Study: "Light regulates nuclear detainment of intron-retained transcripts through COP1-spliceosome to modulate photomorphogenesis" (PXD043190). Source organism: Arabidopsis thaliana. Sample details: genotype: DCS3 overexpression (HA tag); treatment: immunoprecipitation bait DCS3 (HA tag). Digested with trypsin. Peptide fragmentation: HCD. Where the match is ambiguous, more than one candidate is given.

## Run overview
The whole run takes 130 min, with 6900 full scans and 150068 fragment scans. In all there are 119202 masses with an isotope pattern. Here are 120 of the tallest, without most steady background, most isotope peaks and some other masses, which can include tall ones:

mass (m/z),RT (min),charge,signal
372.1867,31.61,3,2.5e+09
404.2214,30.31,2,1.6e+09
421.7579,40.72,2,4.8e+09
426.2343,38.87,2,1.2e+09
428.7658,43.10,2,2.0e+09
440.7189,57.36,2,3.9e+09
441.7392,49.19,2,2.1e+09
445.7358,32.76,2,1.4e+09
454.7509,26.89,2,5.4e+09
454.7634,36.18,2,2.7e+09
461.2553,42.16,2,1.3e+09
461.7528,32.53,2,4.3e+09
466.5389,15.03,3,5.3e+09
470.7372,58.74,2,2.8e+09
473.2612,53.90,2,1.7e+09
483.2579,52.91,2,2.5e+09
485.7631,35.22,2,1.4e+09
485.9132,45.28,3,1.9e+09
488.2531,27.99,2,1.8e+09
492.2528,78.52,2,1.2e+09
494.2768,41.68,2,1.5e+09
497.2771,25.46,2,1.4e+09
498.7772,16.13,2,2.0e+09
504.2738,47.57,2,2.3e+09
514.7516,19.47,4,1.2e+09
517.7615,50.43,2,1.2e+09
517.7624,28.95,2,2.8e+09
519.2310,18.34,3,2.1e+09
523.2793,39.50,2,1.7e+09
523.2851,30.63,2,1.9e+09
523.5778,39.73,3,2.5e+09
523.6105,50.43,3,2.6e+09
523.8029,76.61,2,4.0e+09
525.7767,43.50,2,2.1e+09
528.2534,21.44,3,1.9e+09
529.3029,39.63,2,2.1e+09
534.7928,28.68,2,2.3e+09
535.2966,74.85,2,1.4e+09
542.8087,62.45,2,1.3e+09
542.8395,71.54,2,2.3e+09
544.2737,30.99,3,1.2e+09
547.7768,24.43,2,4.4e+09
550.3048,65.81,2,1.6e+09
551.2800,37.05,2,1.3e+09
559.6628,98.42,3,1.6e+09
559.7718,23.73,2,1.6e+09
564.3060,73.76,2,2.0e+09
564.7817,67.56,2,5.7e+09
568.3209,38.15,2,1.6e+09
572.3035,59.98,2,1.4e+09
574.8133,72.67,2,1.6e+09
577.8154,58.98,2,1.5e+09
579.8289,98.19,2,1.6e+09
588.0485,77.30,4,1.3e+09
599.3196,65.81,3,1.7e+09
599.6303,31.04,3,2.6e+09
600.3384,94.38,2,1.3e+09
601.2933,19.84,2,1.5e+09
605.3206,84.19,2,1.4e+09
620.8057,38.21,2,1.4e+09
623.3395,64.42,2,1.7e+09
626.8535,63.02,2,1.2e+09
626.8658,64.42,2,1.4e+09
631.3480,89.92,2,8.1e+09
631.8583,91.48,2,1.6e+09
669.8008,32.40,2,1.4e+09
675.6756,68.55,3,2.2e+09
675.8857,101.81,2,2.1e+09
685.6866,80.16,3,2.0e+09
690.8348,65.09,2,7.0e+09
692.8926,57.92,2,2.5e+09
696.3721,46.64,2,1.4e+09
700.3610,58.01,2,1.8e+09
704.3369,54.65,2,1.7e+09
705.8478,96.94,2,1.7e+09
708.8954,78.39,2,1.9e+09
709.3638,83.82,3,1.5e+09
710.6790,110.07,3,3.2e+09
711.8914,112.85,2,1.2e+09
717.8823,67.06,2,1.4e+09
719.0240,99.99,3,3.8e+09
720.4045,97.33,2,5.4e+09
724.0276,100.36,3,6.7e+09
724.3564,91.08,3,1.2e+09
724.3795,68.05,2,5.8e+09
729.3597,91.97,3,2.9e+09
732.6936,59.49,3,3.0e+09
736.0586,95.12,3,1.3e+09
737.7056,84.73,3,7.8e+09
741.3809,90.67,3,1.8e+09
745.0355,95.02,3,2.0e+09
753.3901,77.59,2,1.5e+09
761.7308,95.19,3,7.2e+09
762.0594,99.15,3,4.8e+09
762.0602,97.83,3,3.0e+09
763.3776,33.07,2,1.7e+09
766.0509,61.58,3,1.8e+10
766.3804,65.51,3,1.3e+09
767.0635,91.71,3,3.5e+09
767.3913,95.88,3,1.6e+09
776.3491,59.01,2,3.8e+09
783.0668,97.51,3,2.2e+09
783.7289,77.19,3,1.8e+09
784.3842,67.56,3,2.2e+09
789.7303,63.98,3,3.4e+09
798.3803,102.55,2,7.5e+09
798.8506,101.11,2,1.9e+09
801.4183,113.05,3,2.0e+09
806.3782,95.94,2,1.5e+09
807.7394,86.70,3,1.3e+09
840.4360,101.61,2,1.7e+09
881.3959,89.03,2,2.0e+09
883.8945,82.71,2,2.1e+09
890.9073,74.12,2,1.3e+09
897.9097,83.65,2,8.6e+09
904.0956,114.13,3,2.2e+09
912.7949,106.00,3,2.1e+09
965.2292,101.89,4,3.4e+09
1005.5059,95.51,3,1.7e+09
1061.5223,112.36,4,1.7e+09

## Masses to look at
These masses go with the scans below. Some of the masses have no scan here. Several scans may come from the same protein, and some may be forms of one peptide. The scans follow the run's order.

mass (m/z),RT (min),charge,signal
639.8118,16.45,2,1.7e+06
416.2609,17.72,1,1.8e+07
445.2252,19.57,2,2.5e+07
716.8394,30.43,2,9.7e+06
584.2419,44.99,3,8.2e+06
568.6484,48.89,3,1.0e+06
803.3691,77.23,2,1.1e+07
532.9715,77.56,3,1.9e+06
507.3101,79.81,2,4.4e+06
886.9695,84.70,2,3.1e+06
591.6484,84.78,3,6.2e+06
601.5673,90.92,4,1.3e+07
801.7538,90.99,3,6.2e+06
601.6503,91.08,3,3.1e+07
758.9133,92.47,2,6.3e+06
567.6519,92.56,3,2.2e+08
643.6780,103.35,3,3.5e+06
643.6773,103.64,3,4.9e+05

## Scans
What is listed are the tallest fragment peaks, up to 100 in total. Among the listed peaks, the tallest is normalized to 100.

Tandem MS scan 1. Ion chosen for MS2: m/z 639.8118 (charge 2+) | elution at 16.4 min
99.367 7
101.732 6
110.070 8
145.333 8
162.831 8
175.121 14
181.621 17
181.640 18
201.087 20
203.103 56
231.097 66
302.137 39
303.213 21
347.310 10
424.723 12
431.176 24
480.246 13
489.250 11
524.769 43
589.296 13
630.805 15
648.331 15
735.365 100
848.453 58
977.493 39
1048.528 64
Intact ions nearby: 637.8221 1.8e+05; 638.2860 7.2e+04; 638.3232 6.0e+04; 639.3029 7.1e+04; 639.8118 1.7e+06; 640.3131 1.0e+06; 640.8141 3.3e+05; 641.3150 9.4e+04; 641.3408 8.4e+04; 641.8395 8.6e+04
Peak assignments: {"y6": 735.37, "b2": 231.10, "y9": 1048.53, "y7": 848.45, "a2": 203.10, "y9++": 524.77, "b3": 302.14, "y8": 977.49, "b4": 431.18, "y2": 303.21, "internal EA": 201.09, "prec-H2O++": 630.81, "y5": 648.33, "y1": 175.12, "y8-H2O++": 480.25, "y10++": 589.30, "y7++": 424.72, "y8++": 489.25}
Peptide matches:
  TEAELSESEKR, probability 0.99

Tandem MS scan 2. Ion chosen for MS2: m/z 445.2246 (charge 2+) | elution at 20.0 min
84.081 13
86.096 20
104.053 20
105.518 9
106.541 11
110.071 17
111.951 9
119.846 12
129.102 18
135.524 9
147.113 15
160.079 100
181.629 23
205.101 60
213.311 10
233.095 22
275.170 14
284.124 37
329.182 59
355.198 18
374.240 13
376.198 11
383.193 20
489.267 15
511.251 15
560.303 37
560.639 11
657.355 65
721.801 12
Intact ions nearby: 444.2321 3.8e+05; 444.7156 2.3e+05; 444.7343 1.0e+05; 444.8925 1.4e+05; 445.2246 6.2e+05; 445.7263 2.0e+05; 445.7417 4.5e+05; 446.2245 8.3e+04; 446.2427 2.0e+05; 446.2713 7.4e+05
Peak assignments: {"y6": 657.36, "a2": 205.10, "y6++": 329.18, "y5": 560.30, "internal PAD": 284.12, "b2": 233.10, "internal PADV": 383.19, "imm(M)": 104.05, "y1-H2O": 129.10, "y1": 147.11, "internal PADVQ": 511.25, "y4": 489.27, "y2": 275.17, "imm(K-NH3)": 84.08, "y3": 374.24}
Peptide matches:
  MTPADVQK, probability 0.99

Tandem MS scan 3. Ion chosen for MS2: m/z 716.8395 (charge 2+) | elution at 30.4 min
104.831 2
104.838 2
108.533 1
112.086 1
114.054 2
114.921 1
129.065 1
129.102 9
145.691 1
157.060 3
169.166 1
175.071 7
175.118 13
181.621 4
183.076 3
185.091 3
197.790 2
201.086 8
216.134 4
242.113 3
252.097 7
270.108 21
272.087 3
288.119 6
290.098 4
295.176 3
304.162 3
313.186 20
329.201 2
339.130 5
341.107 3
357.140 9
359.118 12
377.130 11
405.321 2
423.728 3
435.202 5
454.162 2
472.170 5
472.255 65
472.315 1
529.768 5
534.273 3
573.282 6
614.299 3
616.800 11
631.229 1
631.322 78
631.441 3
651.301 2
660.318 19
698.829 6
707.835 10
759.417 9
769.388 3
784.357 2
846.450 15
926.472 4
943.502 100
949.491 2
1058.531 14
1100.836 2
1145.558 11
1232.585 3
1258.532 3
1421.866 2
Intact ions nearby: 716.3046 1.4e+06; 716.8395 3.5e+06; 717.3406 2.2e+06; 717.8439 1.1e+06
Peak assignments: {"y8": 943.50, "y5": 631.32, "y8++": 472.26, "b3-H2O": 270.11, "internal PSK": 313.19, "y12++": 660.32, "y7": 846.45, "y9": 1058.53, "y1": 175.12, "y10": 1145.56, "y11++": 616.80, "internal SSSD": 377.13, "prec-H2O++": 707.84, "b4-H2O": 357.14, "y6": 759.42, "b2": 201.09, "internal SS": 175.07, "y10++": 573.28, "b3": 288.12, "y9++": 529.77, "b5-H2O": 472.17, "y3": 435.20, "internal SK": 216.13, "internal SSD": 290.10, "y8-NH3": 926.47, "b2-H2O": 183.08, "internal PS": 185.09, "y5-NH3": 614.30, "y11": 1232.59, "y4": 534.27, "internal SS-H2O": 157.06, "y2": 304.16, "y7++": 423.73, "internal SSD-H2O": 272.09, "internal PSK-H2O": 295.18, "b1": 114.05, "b8-H2O": 784.36, "imm(R-NH3)": 112.09}
Peptide matches:
  (ac)-ASSSDPSKPVMER, probability 0.99

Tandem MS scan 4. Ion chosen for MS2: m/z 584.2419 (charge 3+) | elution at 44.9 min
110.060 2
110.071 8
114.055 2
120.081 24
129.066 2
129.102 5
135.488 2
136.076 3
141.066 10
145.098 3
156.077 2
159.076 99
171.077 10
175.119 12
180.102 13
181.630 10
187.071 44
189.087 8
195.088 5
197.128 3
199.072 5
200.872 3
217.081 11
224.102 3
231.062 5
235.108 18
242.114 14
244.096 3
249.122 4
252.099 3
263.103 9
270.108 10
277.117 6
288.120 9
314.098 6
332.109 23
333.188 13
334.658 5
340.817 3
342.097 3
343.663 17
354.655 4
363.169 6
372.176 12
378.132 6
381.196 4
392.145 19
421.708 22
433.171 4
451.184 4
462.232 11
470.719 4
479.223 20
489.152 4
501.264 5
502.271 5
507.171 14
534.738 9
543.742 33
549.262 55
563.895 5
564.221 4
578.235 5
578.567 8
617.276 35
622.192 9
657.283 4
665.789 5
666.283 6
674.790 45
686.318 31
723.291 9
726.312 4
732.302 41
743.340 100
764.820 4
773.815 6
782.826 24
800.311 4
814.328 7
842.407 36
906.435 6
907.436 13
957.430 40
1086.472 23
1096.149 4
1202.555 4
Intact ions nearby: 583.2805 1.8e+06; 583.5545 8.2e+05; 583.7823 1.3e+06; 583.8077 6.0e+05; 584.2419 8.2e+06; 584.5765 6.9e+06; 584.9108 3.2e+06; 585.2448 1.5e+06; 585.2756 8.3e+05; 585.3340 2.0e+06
Peak assignments: {"y7": 743.34, "a2": 159.08, "y5": 549.26, "y12++": 674.79, "b2": 187.07, "y13++": 732.30, "y9": 957.43, "y8": 842.41, "y11++": 617.28, "y10++": 543.74, "y6": 686.32, "imm(F)": 120.08, "y14++": 782.83, "y10": 1086.47, "internal TDD": 332.11, "y8++": 421.71, "y9++": 479.22, "internal DFE": 392.15, "internal DF-CO": 235.11, "y6++": 343.66, "internal DDFE": 507.17, "y3": 333.19, "y1": 175.12, "y7++": 372.18, "internal TD": 217.08, "y4": 462.23, "b3-H2O": 270.11, "b3": 288.12, "internal DF": 263.10, "y10-H2O++": 534.74, "y13-H2O++": 723.29, "internal TD-CO": 189.09, "imm(H)": 110.07, "prec-NH3+++": 578.57, "internal TDD-H2O": 314.10, "y7-H2O++": 363.17, "internal FE": 277.12, "y14-H2O++": 773.82, "y12-NH3++": 666.28, "internal DD": 231.06, "prec-H2O+++": 578.24, "y6-H2O++": 334.66, "internal TD-H2O": 199.07, "internal GH": 195.09, "y12-H2O++": 665.79, "y7-NH3": 726.31, "internal FE-CO": 249.12}
Peptide matches:
  DATDDFEDVGHSESAR, probability 0.99

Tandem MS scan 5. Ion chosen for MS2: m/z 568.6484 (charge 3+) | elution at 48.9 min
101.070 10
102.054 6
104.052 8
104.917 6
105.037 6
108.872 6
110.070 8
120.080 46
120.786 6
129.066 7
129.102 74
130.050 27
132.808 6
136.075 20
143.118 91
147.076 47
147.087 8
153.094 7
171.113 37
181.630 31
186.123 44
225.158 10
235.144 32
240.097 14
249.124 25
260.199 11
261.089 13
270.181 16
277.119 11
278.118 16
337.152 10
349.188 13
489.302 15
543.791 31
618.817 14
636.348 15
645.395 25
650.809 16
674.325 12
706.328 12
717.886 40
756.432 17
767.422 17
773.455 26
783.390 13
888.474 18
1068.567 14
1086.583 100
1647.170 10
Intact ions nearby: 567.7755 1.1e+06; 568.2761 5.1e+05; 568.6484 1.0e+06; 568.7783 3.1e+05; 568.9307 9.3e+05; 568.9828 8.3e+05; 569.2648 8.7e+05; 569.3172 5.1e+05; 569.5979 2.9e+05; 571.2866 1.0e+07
Peak assignments: {"y10": 1086.58, "a2": 143.12, "y1-H2O": 129.10, "internal GK": 186.12, "y13++": 717.89, "b2": 171.11, "y10++": 543.79, "y7": 773.46, "y6": 645.40, "imm(Y)": 136.08, "y8": 888.47, "y14++": 767.42, "y7-NH3": 756.43, "b3": 270.18, "y12++": 636.35, "y4": 489.30, "y10-H2O": 1068.57, "internal YGK": 349.19, "y2": 260.20, "imm(Q)": 101.07}
Peptide matches:
  GIVYGKPTN(deam)QGVTQLK, probability 0.98

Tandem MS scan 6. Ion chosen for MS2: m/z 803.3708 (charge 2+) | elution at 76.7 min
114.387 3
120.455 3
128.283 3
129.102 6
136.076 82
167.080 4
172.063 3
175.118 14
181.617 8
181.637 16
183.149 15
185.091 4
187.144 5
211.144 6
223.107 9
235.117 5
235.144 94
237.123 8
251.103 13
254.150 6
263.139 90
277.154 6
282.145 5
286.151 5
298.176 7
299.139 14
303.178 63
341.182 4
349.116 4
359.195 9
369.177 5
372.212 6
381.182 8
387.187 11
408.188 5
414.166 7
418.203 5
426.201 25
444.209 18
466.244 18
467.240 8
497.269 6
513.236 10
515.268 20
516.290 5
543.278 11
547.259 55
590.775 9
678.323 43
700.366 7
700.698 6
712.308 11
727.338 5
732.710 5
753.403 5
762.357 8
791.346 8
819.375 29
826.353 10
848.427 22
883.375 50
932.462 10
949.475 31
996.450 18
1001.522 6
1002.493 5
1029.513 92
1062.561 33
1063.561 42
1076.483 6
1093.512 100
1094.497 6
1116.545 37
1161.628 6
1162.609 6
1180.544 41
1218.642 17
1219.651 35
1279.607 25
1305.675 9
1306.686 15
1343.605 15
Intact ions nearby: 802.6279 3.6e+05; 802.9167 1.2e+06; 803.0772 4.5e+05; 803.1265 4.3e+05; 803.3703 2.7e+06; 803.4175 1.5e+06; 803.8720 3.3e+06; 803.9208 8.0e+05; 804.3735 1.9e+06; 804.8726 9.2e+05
Peak assignments: {"y9": 1093.51, "a2": 235.14, "y9-CH4SO": 1029.51, "b2": 263.14, "imm(Y)": 136.08, "y2": 303.18, "y9++": 547.26, "y7": 883.38, "y10": 1180.54, "y10-CH4SO": 1116.55, "y7-CH4SO": 819.38, "b3": 426.20, "y11-CH4SO": 1279.61, "y8": 996.45, "internal PL-CO": 183.15, "y11": 1343.61, "y1": 175.12, "internal YS": 251.10, "y5": 712.31, "y8-CH4SO": 932.46, "y6": 826.35, "b4": 513.24, "y10++": 590.78, "internal YS-CO": 223.11, "y6-CH4SO": 762.36, "internal YYS": 414.17, "internal SPL": 298.18, "y9-NH3": 1076.48, "internal PL": 211.14, "b3-H2O": 408.19, "y3": 418.20, "y2-NH3": 286.15, "internal SP": 185.09}
Peptide matches:
  VYYSPLGNFM(ox)DQR, probability 0.99

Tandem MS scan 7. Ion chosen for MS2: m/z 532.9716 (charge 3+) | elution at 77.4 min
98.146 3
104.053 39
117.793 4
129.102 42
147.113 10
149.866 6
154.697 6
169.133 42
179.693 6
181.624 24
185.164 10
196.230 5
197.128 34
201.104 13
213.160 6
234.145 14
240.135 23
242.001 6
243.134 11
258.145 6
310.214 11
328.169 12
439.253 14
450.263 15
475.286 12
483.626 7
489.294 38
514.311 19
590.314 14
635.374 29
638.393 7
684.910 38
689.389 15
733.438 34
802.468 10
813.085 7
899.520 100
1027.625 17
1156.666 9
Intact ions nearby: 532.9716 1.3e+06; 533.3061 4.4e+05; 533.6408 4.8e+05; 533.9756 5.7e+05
Peak assignments: {"y8": 899.52, "internal PV-CO": 169.13, "y1-H2O": 129.10, "imm(M)": 104.05, "y13+++": 489.29, "y12++": 684.91, "y13++": 733.44, "internal PV": 197.13, "y11++": 635.37, "internal EK-H2O": 240.14, "y9++": 514.31, "y9": 1027.63, "y6": 689.39, "y8++": 450.26, "y5": 590.31, "y2": 234.15, "internal PVLE": 439.25, "a2": 201.10, "y4": 475.29, "b3": 328.17, "internal LE": 243.13, "internal PVL": 310.21, "y7": 802.47, "internal VL-CO": 185.16, "y1": 147.11, "y10": 1156.67, "internal EK": 258.15, "internal VL": 213.16}
Peptide matches:
  MPVLEKPLVDQLSK, probability 0.99

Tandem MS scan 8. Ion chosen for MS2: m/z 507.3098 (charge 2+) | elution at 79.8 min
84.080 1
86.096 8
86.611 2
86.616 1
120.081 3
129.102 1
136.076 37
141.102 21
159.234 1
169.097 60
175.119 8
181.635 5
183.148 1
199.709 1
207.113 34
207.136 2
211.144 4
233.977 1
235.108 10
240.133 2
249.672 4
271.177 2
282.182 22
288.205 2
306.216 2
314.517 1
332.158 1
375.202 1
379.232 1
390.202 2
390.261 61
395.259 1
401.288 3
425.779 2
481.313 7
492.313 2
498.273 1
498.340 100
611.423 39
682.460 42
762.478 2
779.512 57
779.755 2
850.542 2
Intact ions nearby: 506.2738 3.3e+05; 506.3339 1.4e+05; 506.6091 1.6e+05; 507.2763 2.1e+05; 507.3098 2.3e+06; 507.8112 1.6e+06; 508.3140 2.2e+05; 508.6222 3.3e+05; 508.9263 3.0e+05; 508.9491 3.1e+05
Peak assignments: {"y4": 498.34, "y7++": 390.26, "internal AP": 169.10, "y7": 779.51, "y6": 682.46, "y5": 611.42, "imm(Y)": 136.08, "a2": 207.11, "internal PAL": 282.18, "internal AP-CO": 141.10, "b2": 235.11, "imm(L/I)": 86.10, "y1": 175.12, "y4-NH3": 481.31, "internal LP": 211.14, "y4++": 249.67, "y3": 401.29, "internal APA": 240.13, "y8": 850.54, "y2-NH3": 271.18, "y5++": 306.22, "y8++": 425.78, "y2": 288.21, "y7-NH3": 762.48, "internal PALP": 379.23, "internal LP-CO": 183.15, "b3": 332.16, "b5-H2O": 498.27}
Peptide matches:
  YAPALPLIR, probability 0.99

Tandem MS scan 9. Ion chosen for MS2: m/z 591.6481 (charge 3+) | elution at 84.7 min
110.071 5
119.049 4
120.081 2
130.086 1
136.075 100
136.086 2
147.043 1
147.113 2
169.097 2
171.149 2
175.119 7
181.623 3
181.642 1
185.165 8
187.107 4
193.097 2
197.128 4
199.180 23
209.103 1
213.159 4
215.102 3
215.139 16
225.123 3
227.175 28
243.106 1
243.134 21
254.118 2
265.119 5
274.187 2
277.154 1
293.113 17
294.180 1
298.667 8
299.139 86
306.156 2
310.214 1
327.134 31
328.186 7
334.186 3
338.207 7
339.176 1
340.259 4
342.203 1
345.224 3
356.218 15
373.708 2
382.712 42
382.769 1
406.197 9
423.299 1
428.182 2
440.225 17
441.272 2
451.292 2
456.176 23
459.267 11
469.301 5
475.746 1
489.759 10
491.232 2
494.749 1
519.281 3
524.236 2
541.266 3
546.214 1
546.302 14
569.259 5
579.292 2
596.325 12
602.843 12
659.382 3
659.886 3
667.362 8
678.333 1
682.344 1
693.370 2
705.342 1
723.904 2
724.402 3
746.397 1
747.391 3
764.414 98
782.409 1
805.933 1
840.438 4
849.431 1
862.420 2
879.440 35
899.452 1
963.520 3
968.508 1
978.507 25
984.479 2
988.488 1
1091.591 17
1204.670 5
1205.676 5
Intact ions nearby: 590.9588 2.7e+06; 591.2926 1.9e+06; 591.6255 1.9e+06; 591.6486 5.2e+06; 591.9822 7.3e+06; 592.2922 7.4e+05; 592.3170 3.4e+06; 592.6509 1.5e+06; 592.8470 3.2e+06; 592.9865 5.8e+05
Peak assignments: {"imm(Y)": 136.08, "y7": 764.41, "a2": 299.14, "y7++": 382.71, "y8": 879.44, "b2": 327.13, "internal II": 227.18, "y9": 978.51, "b3": 456.18, "internal II-CO": 199.18, "internal EI": 243.13, "y10": 1091.59, "internal YE": 293.11, "y8++": 440.23, "internal EI-CO": 215.14, "internal EII": 356.22, "y10++": 546.30, "y5": 596.33, "y11++": 602.84, "y4": 459.27, "y9++": 489.76, "internal YEI": 406.20, "y6": 667.36, "internal LV-CO": 185.17, "y5++": 298.67, "internal LVD": 328.19, "y1": 175.12, "internal EII-H2O": 338.21, "imm(H)": 110.07, "b4": 569.26, "y11 iso1": 1205.68, "y11": 1204.67, "internal EIIL": 469.30, "internal YE-CO": 265.12, "internal LV": 213.16, "internal IIL": 340.26, "internal VD-CO": 187.11, "y12++ iso1": 659.89, "y7-NH3": 747.39, "y13++ iso1": 724.40, "internal YEII": 519.28, "a4": 541.27, "y12++": 659.38, "y3": 345.22, "internal VD": 215.10, "internal EI-H2O": 225.12, "y6++": 334.19, "y13++": 723.90, "y8-NH3": 862.42, "internal ILVD": 441.27, "a3": 428.18, "internal PA": 169.10, "y2": 274.19, "internal PAH": 306.16, "internal PAHNA": 491.23, "b5": 682.34, "internal AH": 209.10}
Peptide matches:
  YYEIILVDPAHNAVR, probability 0.99

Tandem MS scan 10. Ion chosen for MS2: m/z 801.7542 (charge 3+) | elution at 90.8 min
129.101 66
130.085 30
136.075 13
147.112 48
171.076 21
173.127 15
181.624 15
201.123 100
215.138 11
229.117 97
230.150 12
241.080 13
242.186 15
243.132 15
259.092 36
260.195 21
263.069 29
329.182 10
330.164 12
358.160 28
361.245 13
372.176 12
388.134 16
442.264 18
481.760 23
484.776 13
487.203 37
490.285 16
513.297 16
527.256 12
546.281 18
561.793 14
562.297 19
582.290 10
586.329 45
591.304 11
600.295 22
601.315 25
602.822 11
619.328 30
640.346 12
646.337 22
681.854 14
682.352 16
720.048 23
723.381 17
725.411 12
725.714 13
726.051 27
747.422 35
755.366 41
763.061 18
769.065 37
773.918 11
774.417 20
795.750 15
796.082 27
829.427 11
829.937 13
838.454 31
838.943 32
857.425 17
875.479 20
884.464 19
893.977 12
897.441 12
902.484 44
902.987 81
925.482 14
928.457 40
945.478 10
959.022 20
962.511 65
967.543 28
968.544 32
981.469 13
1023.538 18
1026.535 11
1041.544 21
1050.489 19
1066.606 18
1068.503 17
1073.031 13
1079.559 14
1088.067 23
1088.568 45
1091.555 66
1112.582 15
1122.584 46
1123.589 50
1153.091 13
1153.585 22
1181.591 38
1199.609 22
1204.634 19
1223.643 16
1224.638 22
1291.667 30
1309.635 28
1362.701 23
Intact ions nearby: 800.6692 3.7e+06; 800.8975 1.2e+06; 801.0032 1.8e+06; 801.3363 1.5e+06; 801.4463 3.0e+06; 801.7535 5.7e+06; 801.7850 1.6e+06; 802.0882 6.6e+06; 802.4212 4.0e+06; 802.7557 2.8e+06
Peak assignments: {"a2": 201.12, "b2": 229.12, "y16++ iso1": 902.99, "y1-H2O": 129.10, "y9": 1091.56, "y8": 962.51, "y1": 147.11, "y19++ iso1": 1088.57, "y16++": 902.48, "b8": 928.46, "b11-H2O": 1181.59, "b4": 487.20, "internal EE": 259.09, "y6": 747.42, "y5": 619.33, "y1-NH3": 130.09, "y11": 1291.67, "b3": 358.16, "prec-NH3+++": 796.08, "y19+++ iso1": 726.05, "y5-H2O": 601.32, "y8++": 481.76, "y12": 1362.70, "y19++": 1088.07, "b11": 1199.61, "y11++": 646.34, "y2": 260.20, "b9": 1041.54, "y14++ iso1": 774.42, "y7": 875.48, "y17++": 959.02, "y10": 1204.63, "y18++": 1023.54, "y9++": 546.28, "internal LKEA": 442.26, "b7": 857.43, "y4": 490.29, "internal EEE": 388.13, "y12++ iso1": 682.35, "prec-H2O+++": 795.75, "b10": 1112.58, "internal EL": 243.13, "y2-H2O": 242.19, "y12++": 681.85, "y19-NH3++": 1079.56, "y3": 361.25, "internal EE-H2O": 241.08, "y19+++": 725.71, "y16-NH3++": 893.98, "internal EEL": 372.18, "a3": 330.16, "y15-H2O++": 829.43, "internal TI": 215.14, "y10++": 602.82, "b11-H2O++": 591.30, "y14++": 773.92, "internal KEA": 329.18, "y8-NH3": 945.48}
Peptide matches:
  VEEELKEALASLESQKEETIK, probability 0.99

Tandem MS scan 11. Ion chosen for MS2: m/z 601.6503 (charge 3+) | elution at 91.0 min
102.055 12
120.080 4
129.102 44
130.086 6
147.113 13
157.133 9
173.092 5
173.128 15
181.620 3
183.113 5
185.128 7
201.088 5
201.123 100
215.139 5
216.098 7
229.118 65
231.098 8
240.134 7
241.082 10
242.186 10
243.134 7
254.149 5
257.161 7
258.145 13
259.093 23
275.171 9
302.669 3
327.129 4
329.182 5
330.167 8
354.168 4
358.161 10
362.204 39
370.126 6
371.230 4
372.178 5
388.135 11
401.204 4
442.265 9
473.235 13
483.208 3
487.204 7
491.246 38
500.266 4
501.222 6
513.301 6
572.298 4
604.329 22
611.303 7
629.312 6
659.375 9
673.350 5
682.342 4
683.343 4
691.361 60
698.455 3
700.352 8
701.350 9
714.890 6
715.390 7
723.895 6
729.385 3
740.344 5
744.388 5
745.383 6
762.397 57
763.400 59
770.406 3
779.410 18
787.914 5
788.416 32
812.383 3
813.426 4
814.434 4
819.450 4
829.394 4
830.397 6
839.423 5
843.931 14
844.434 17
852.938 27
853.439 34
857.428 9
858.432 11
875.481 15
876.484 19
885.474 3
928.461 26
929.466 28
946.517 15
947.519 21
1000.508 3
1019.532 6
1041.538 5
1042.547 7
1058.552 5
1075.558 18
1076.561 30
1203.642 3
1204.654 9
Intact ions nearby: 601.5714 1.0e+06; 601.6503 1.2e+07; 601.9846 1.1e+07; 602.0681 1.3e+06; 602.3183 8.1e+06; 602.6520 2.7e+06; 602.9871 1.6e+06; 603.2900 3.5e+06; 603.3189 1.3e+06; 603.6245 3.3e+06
Relative to scan 10, the neutral mass is about 600.31 Da lighter. The peaks in common include that scan's b2, b3, b4, b7, b8, b9 and y1. Shifted by that mass, divided by the ion's charge: scan 10's y7 to 275.17 (y2 here), y8 to 362.20 (y3 here), y9 to 491.25 (y4 here), y10 to 604.33 (y5 here), y10++ to 302.67 (y5++ here).
Peak assignments: {"a2": 201.12, "b2": 229.12, "y6": 691.36, "y7": 762.40, "y1-H2O": 129.10, "y3": 362.20, "y4": 491.25, "b8 iso1": 929.47, "b8": 928.46, "internal EE": 259.09, "y5": 604.33, "y10": 1075.56, "y14-NH3++": 779.41, "y15-NH3++ iso1": 844.43, "y8": 875.48, "y9": 946.52, "y15-NH3++": 843.93, "y4-H2O": 473.24, "y2-NH3": 258.15, "y1": 147.11, "imm(E)": 102.06, "internal EEE": 388.14, "b3": 358.16, "internal LK": 242.19, "internal EE-H2O": 241.08, "y2": 275.17, "internal AL-CO": 157.13, "b7": 857.43, "internal LKEA": 442.27, "internal EE-CO": 231.10, "a3": 330.17, "b4": 487.20, "internal AL": 185.13, "internal SQ": 216.10, "internal EL": 243.13, "y2-H2O": 257.16, "internal EEE-H2O": 370.13, "y1-NH3": 130.09, "internal EEEL": 501.22, "internal KEA": 329.18, "y3-NH3++": 173.09, "internal EEL": 372.18, "y6-H2O": 673.35, "y7-H2O": 744.39, "b9": 1041.54, "internal EA": 201.09, "b7-H2O": 839.42, "y14++": 787.91, "internal EL-CO": 215.14, "internal ASLE": 401.20, "internal EEL-H2O": 354.17, "internal ELK": 371.23, "y5++": 302.67}
Peptide matches:
  VEEELKEALASLESQK, probability 0.99

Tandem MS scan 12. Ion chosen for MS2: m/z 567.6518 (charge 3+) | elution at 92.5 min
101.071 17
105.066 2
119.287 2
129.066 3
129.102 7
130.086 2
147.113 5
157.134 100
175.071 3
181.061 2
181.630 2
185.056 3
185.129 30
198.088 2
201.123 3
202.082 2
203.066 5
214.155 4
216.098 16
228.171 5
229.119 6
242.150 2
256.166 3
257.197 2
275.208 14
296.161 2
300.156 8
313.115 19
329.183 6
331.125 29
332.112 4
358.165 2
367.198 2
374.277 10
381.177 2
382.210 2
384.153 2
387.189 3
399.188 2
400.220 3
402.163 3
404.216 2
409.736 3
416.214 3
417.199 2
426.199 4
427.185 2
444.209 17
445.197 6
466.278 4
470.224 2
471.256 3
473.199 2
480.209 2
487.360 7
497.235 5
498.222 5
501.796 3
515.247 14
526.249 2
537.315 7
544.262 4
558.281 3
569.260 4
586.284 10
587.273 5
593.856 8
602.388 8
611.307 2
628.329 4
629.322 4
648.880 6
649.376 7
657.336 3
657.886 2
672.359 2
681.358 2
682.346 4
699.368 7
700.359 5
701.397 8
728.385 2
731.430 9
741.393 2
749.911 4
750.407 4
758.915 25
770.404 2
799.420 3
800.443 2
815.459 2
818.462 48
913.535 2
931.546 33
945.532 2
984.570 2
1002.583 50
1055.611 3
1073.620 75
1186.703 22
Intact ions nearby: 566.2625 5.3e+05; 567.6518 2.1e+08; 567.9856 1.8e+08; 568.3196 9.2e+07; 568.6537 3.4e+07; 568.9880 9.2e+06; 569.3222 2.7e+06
Peak assignments: {"a2": 157.13, "y10": 1073.62, "y9": 1002.58, "y7": 818.46, "y8": 931.55, "b2": 185.13, "internal DSQ": 331.13, "y14++": 758.92, "y11": 1186.70, "internal DSQ-H2O": 313.12, "imm(Q)": 101.07, "internal LDSQ": 444.21, "internal SQ": 216.10, "b5": 515.25, "y2": 275.21, "y3": 374.28, "y6": 731.43, "y11++": 593.86, "y13++": 701.40, "y5": 602.39, "b3": 300.16, "y4": 487.36, "y1-H2O": 129.10, "y10++": 537.32, "y12-NH3++": 649.38, "b7": 699.37, "internal LSED": 445.20, "internal SQI": 329.18, "internal LD": 229.12, "y12-H2O++": 648.88, "b5-H2O": 497.24, "internal DS": 203.07, "y1": 147.11, "b5-NH3": 498.22, "internal VK": 228.17, "internal SED": 332.11, "y8++": 466.28, "b6": 628.33, "internal QI-CO": 214.16, "y14-NH3++": 750.41, "b7-NH3": 682.35, "y14-H2O++": 749.91, "internal SQIA": 400.22, "internal IAA": 256.17, "y10-H2O": 1055.61, "internal LS": 201.12, "internal DS-H2O": 185.06, "y9++": 501.80, "internal DS-CO": 175.07, "y7++": 409.74, "b4": 387.19, "y15++": 815.46, "y12++": 657.89, "b7-H2O": 681.36, "y9-H2O": 984.57, "y1-NH3": 130.09, "y2-H2O": 257.20, "y8-H2O": 913.54, "b6-NH3": 611.31, "internal QI": 242.15, "b8": 770.40, "internal SQ-H2O": 198.09}
Peptide matches:
  ALDSQIAALSEDIVKK, probability 0.99

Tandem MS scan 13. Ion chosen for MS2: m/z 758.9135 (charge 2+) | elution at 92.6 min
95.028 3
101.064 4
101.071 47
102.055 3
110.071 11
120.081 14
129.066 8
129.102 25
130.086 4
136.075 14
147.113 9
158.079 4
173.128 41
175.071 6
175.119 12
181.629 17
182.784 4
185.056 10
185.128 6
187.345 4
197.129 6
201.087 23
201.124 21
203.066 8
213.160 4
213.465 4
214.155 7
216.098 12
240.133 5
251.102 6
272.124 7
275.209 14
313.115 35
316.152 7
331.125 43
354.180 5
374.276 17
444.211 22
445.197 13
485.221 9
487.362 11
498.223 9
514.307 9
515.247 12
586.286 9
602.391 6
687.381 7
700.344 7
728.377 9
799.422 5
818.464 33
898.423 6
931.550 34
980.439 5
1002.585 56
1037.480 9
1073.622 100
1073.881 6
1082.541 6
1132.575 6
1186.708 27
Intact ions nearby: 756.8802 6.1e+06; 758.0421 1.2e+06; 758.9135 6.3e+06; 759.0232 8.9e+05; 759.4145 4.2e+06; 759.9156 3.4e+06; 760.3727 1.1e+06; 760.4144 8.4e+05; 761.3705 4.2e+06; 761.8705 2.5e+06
Compared with scan 12, this peptide measures about 184.12 Da lighter. The peaks in common include that scan's y3, y4, y5, y7, y8, y9, y10 and y11. Moved by the same mass: that scan's b4 to 203.07 (b2 here), b5 to 331.13 (b3 here), b6 to 444.21 (b4 here), b7 to 515.25 (b5 here), b8 to 586.29 (b6 here).
Peak assignments: {"y10": 1073.62, "y9": 1002.59, "imm(Q)": 101.07, "b3": 331.13, "internal LS-CO": 173.13, "b3-H2O": 313.12, "y8": 931.55, "y7": 818.46, "y11": 1186.71, "y1-H2O": 129.10, "b4": 444.21, "internal LS": 201.12, "y3": 374.28, "y2": 275.21, "internal LSED": 445.20, "internal SQ": 216.10, "b5": 515.25, "y4": 487.36, "b2-H2O": 185.06, "b5-NH3": 498.22, "y1": 147.11, "b6": 586.29, "b2": 203.07, "b9-NH3": 898.42, "y5": 602.39, "internal IA": 185.13, "a2": 175.07, "internal IV": 213.16, "y1-NH3": 130.09, "imm(E)": 102.06}
Peptide matches:
  DSQIAALSEDIVKK, probability 0.99

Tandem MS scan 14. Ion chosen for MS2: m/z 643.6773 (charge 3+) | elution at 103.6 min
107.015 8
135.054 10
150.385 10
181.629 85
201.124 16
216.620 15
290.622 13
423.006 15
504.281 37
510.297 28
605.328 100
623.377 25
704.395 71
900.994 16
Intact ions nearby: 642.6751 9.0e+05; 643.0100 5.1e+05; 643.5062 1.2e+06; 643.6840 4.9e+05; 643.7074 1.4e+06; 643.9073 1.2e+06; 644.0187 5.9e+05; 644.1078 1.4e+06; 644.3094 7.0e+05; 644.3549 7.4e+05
Peak assignments: {"y5": 605.33, "y6": 704.40, "y4": 504.28, "b5": 510.30, "b6": 623.38, "internal VT": 201.12}
Peptide matches:
  VPEALIGESTDIVTSELR, probability 0.90

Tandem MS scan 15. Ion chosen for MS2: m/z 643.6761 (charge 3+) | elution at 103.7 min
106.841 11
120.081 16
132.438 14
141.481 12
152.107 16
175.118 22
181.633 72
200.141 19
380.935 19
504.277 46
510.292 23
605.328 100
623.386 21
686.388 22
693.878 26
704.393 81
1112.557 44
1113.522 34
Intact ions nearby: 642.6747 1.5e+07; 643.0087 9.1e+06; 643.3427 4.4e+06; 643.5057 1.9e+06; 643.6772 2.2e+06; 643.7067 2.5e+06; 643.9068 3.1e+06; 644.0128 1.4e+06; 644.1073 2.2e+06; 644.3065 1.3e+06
Same precursor as scan 14 and at about the same time. Recurring here: that scan's b5, b6, y4, y5 and y6.
Peak assignments: {"y5": 605.33, "y6": 704.39, "y4": 504.28, "b11": 1112.56, "b5": 510.29, "y1": 175.12, "y6-H2O": 686.39, "b6": 623.39}
Peptide matches:
  VPEALIGESTDIVTSELR, probability 0.90

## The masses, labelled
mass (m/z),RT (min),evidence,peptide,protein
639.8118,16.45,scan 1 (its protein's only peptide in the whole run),TEAELSESEKR,At1g49975 (Q8LFL5) (rests on one peptide)
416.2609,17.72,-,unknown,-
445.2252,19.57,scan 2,MTPADVQK,Calcium-binding EF hand family protein (A0A654ECX6)
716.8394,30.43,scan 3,(ac)-ASSSDPSKPVMER,Uncharacterized protein (A0A178WF68)
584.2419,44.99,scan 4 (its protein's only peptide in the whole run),DATDDFEDVGHSESAR,CYTB5-B (rests on one peptide)
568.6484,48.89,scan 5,GIVYGKPTN(deam)QGVTQLK,RPL15A (or a close relative)
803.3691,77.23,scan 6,VYYSPLGNFM(ox)DQR,PDE334
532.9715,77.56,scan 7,MPVLEKPLVDQLSK,Calcium-binding EF hand family protein (A0A654ECX6)
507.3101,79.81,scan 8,YAPALPLIR,Uncharacterized protein (A0A178WF68)
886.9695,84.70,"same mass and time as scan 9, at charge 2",YYEIILVDPAHNAVR,RPL15A (or a close relative)
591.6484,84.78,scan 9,YYEIILVDPAHNAVR,RPL15A (or a close relative)
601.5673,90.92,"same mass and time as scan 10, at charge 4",VEEELKEALASLESQKEETIK,PDE334
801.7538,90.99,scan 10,VEEELKEALASLESQKEETIK,PDE334
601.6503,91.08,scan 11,VEEELKEALASLESQK,PDE334
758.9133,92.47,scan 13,DSQIAALSEDIVKK,PDE334
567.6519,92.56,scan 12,ALDSQIAALSEDIVKK,PDE334
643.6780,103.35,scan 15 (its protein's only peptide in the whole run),VPEALIGESTDIVTSELR,SPS3 (rests on one peptide)
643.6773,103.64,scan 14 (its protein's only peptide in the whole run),VPEALIGESTDIVTSELR,SPS3 (rests on one peptide)

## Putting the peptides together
- Scans 2 and 7: 2 peptides of Calcium-binding EF hand family protein (AN1_LOCUS2300, A0A654ECX6). These scans cover residues 420-427 and 575-588 of its 1248 residues.
- Scans 3 and 8: 2 peptides of Uncharacterized protein (AXX17_At1g62740, A0A178WF68). These scans cover residues 2-14 and 29-37 of its 101 residues.
- Scans 5 and 9: 2 peptides of Large ribosomal subunit protein eL15z (RPL15A, O23515). These scans cover residues 78-93 and 129-143 of its 204 residues. Each could also come from a close relative.
- Scans 6, 10, 11, 12 and 13: 5 peptides of AT4g32260/F10M6_100 (PDE334, Q42139). These scans cover residues 105-117 and 179-215 of its 219 residues.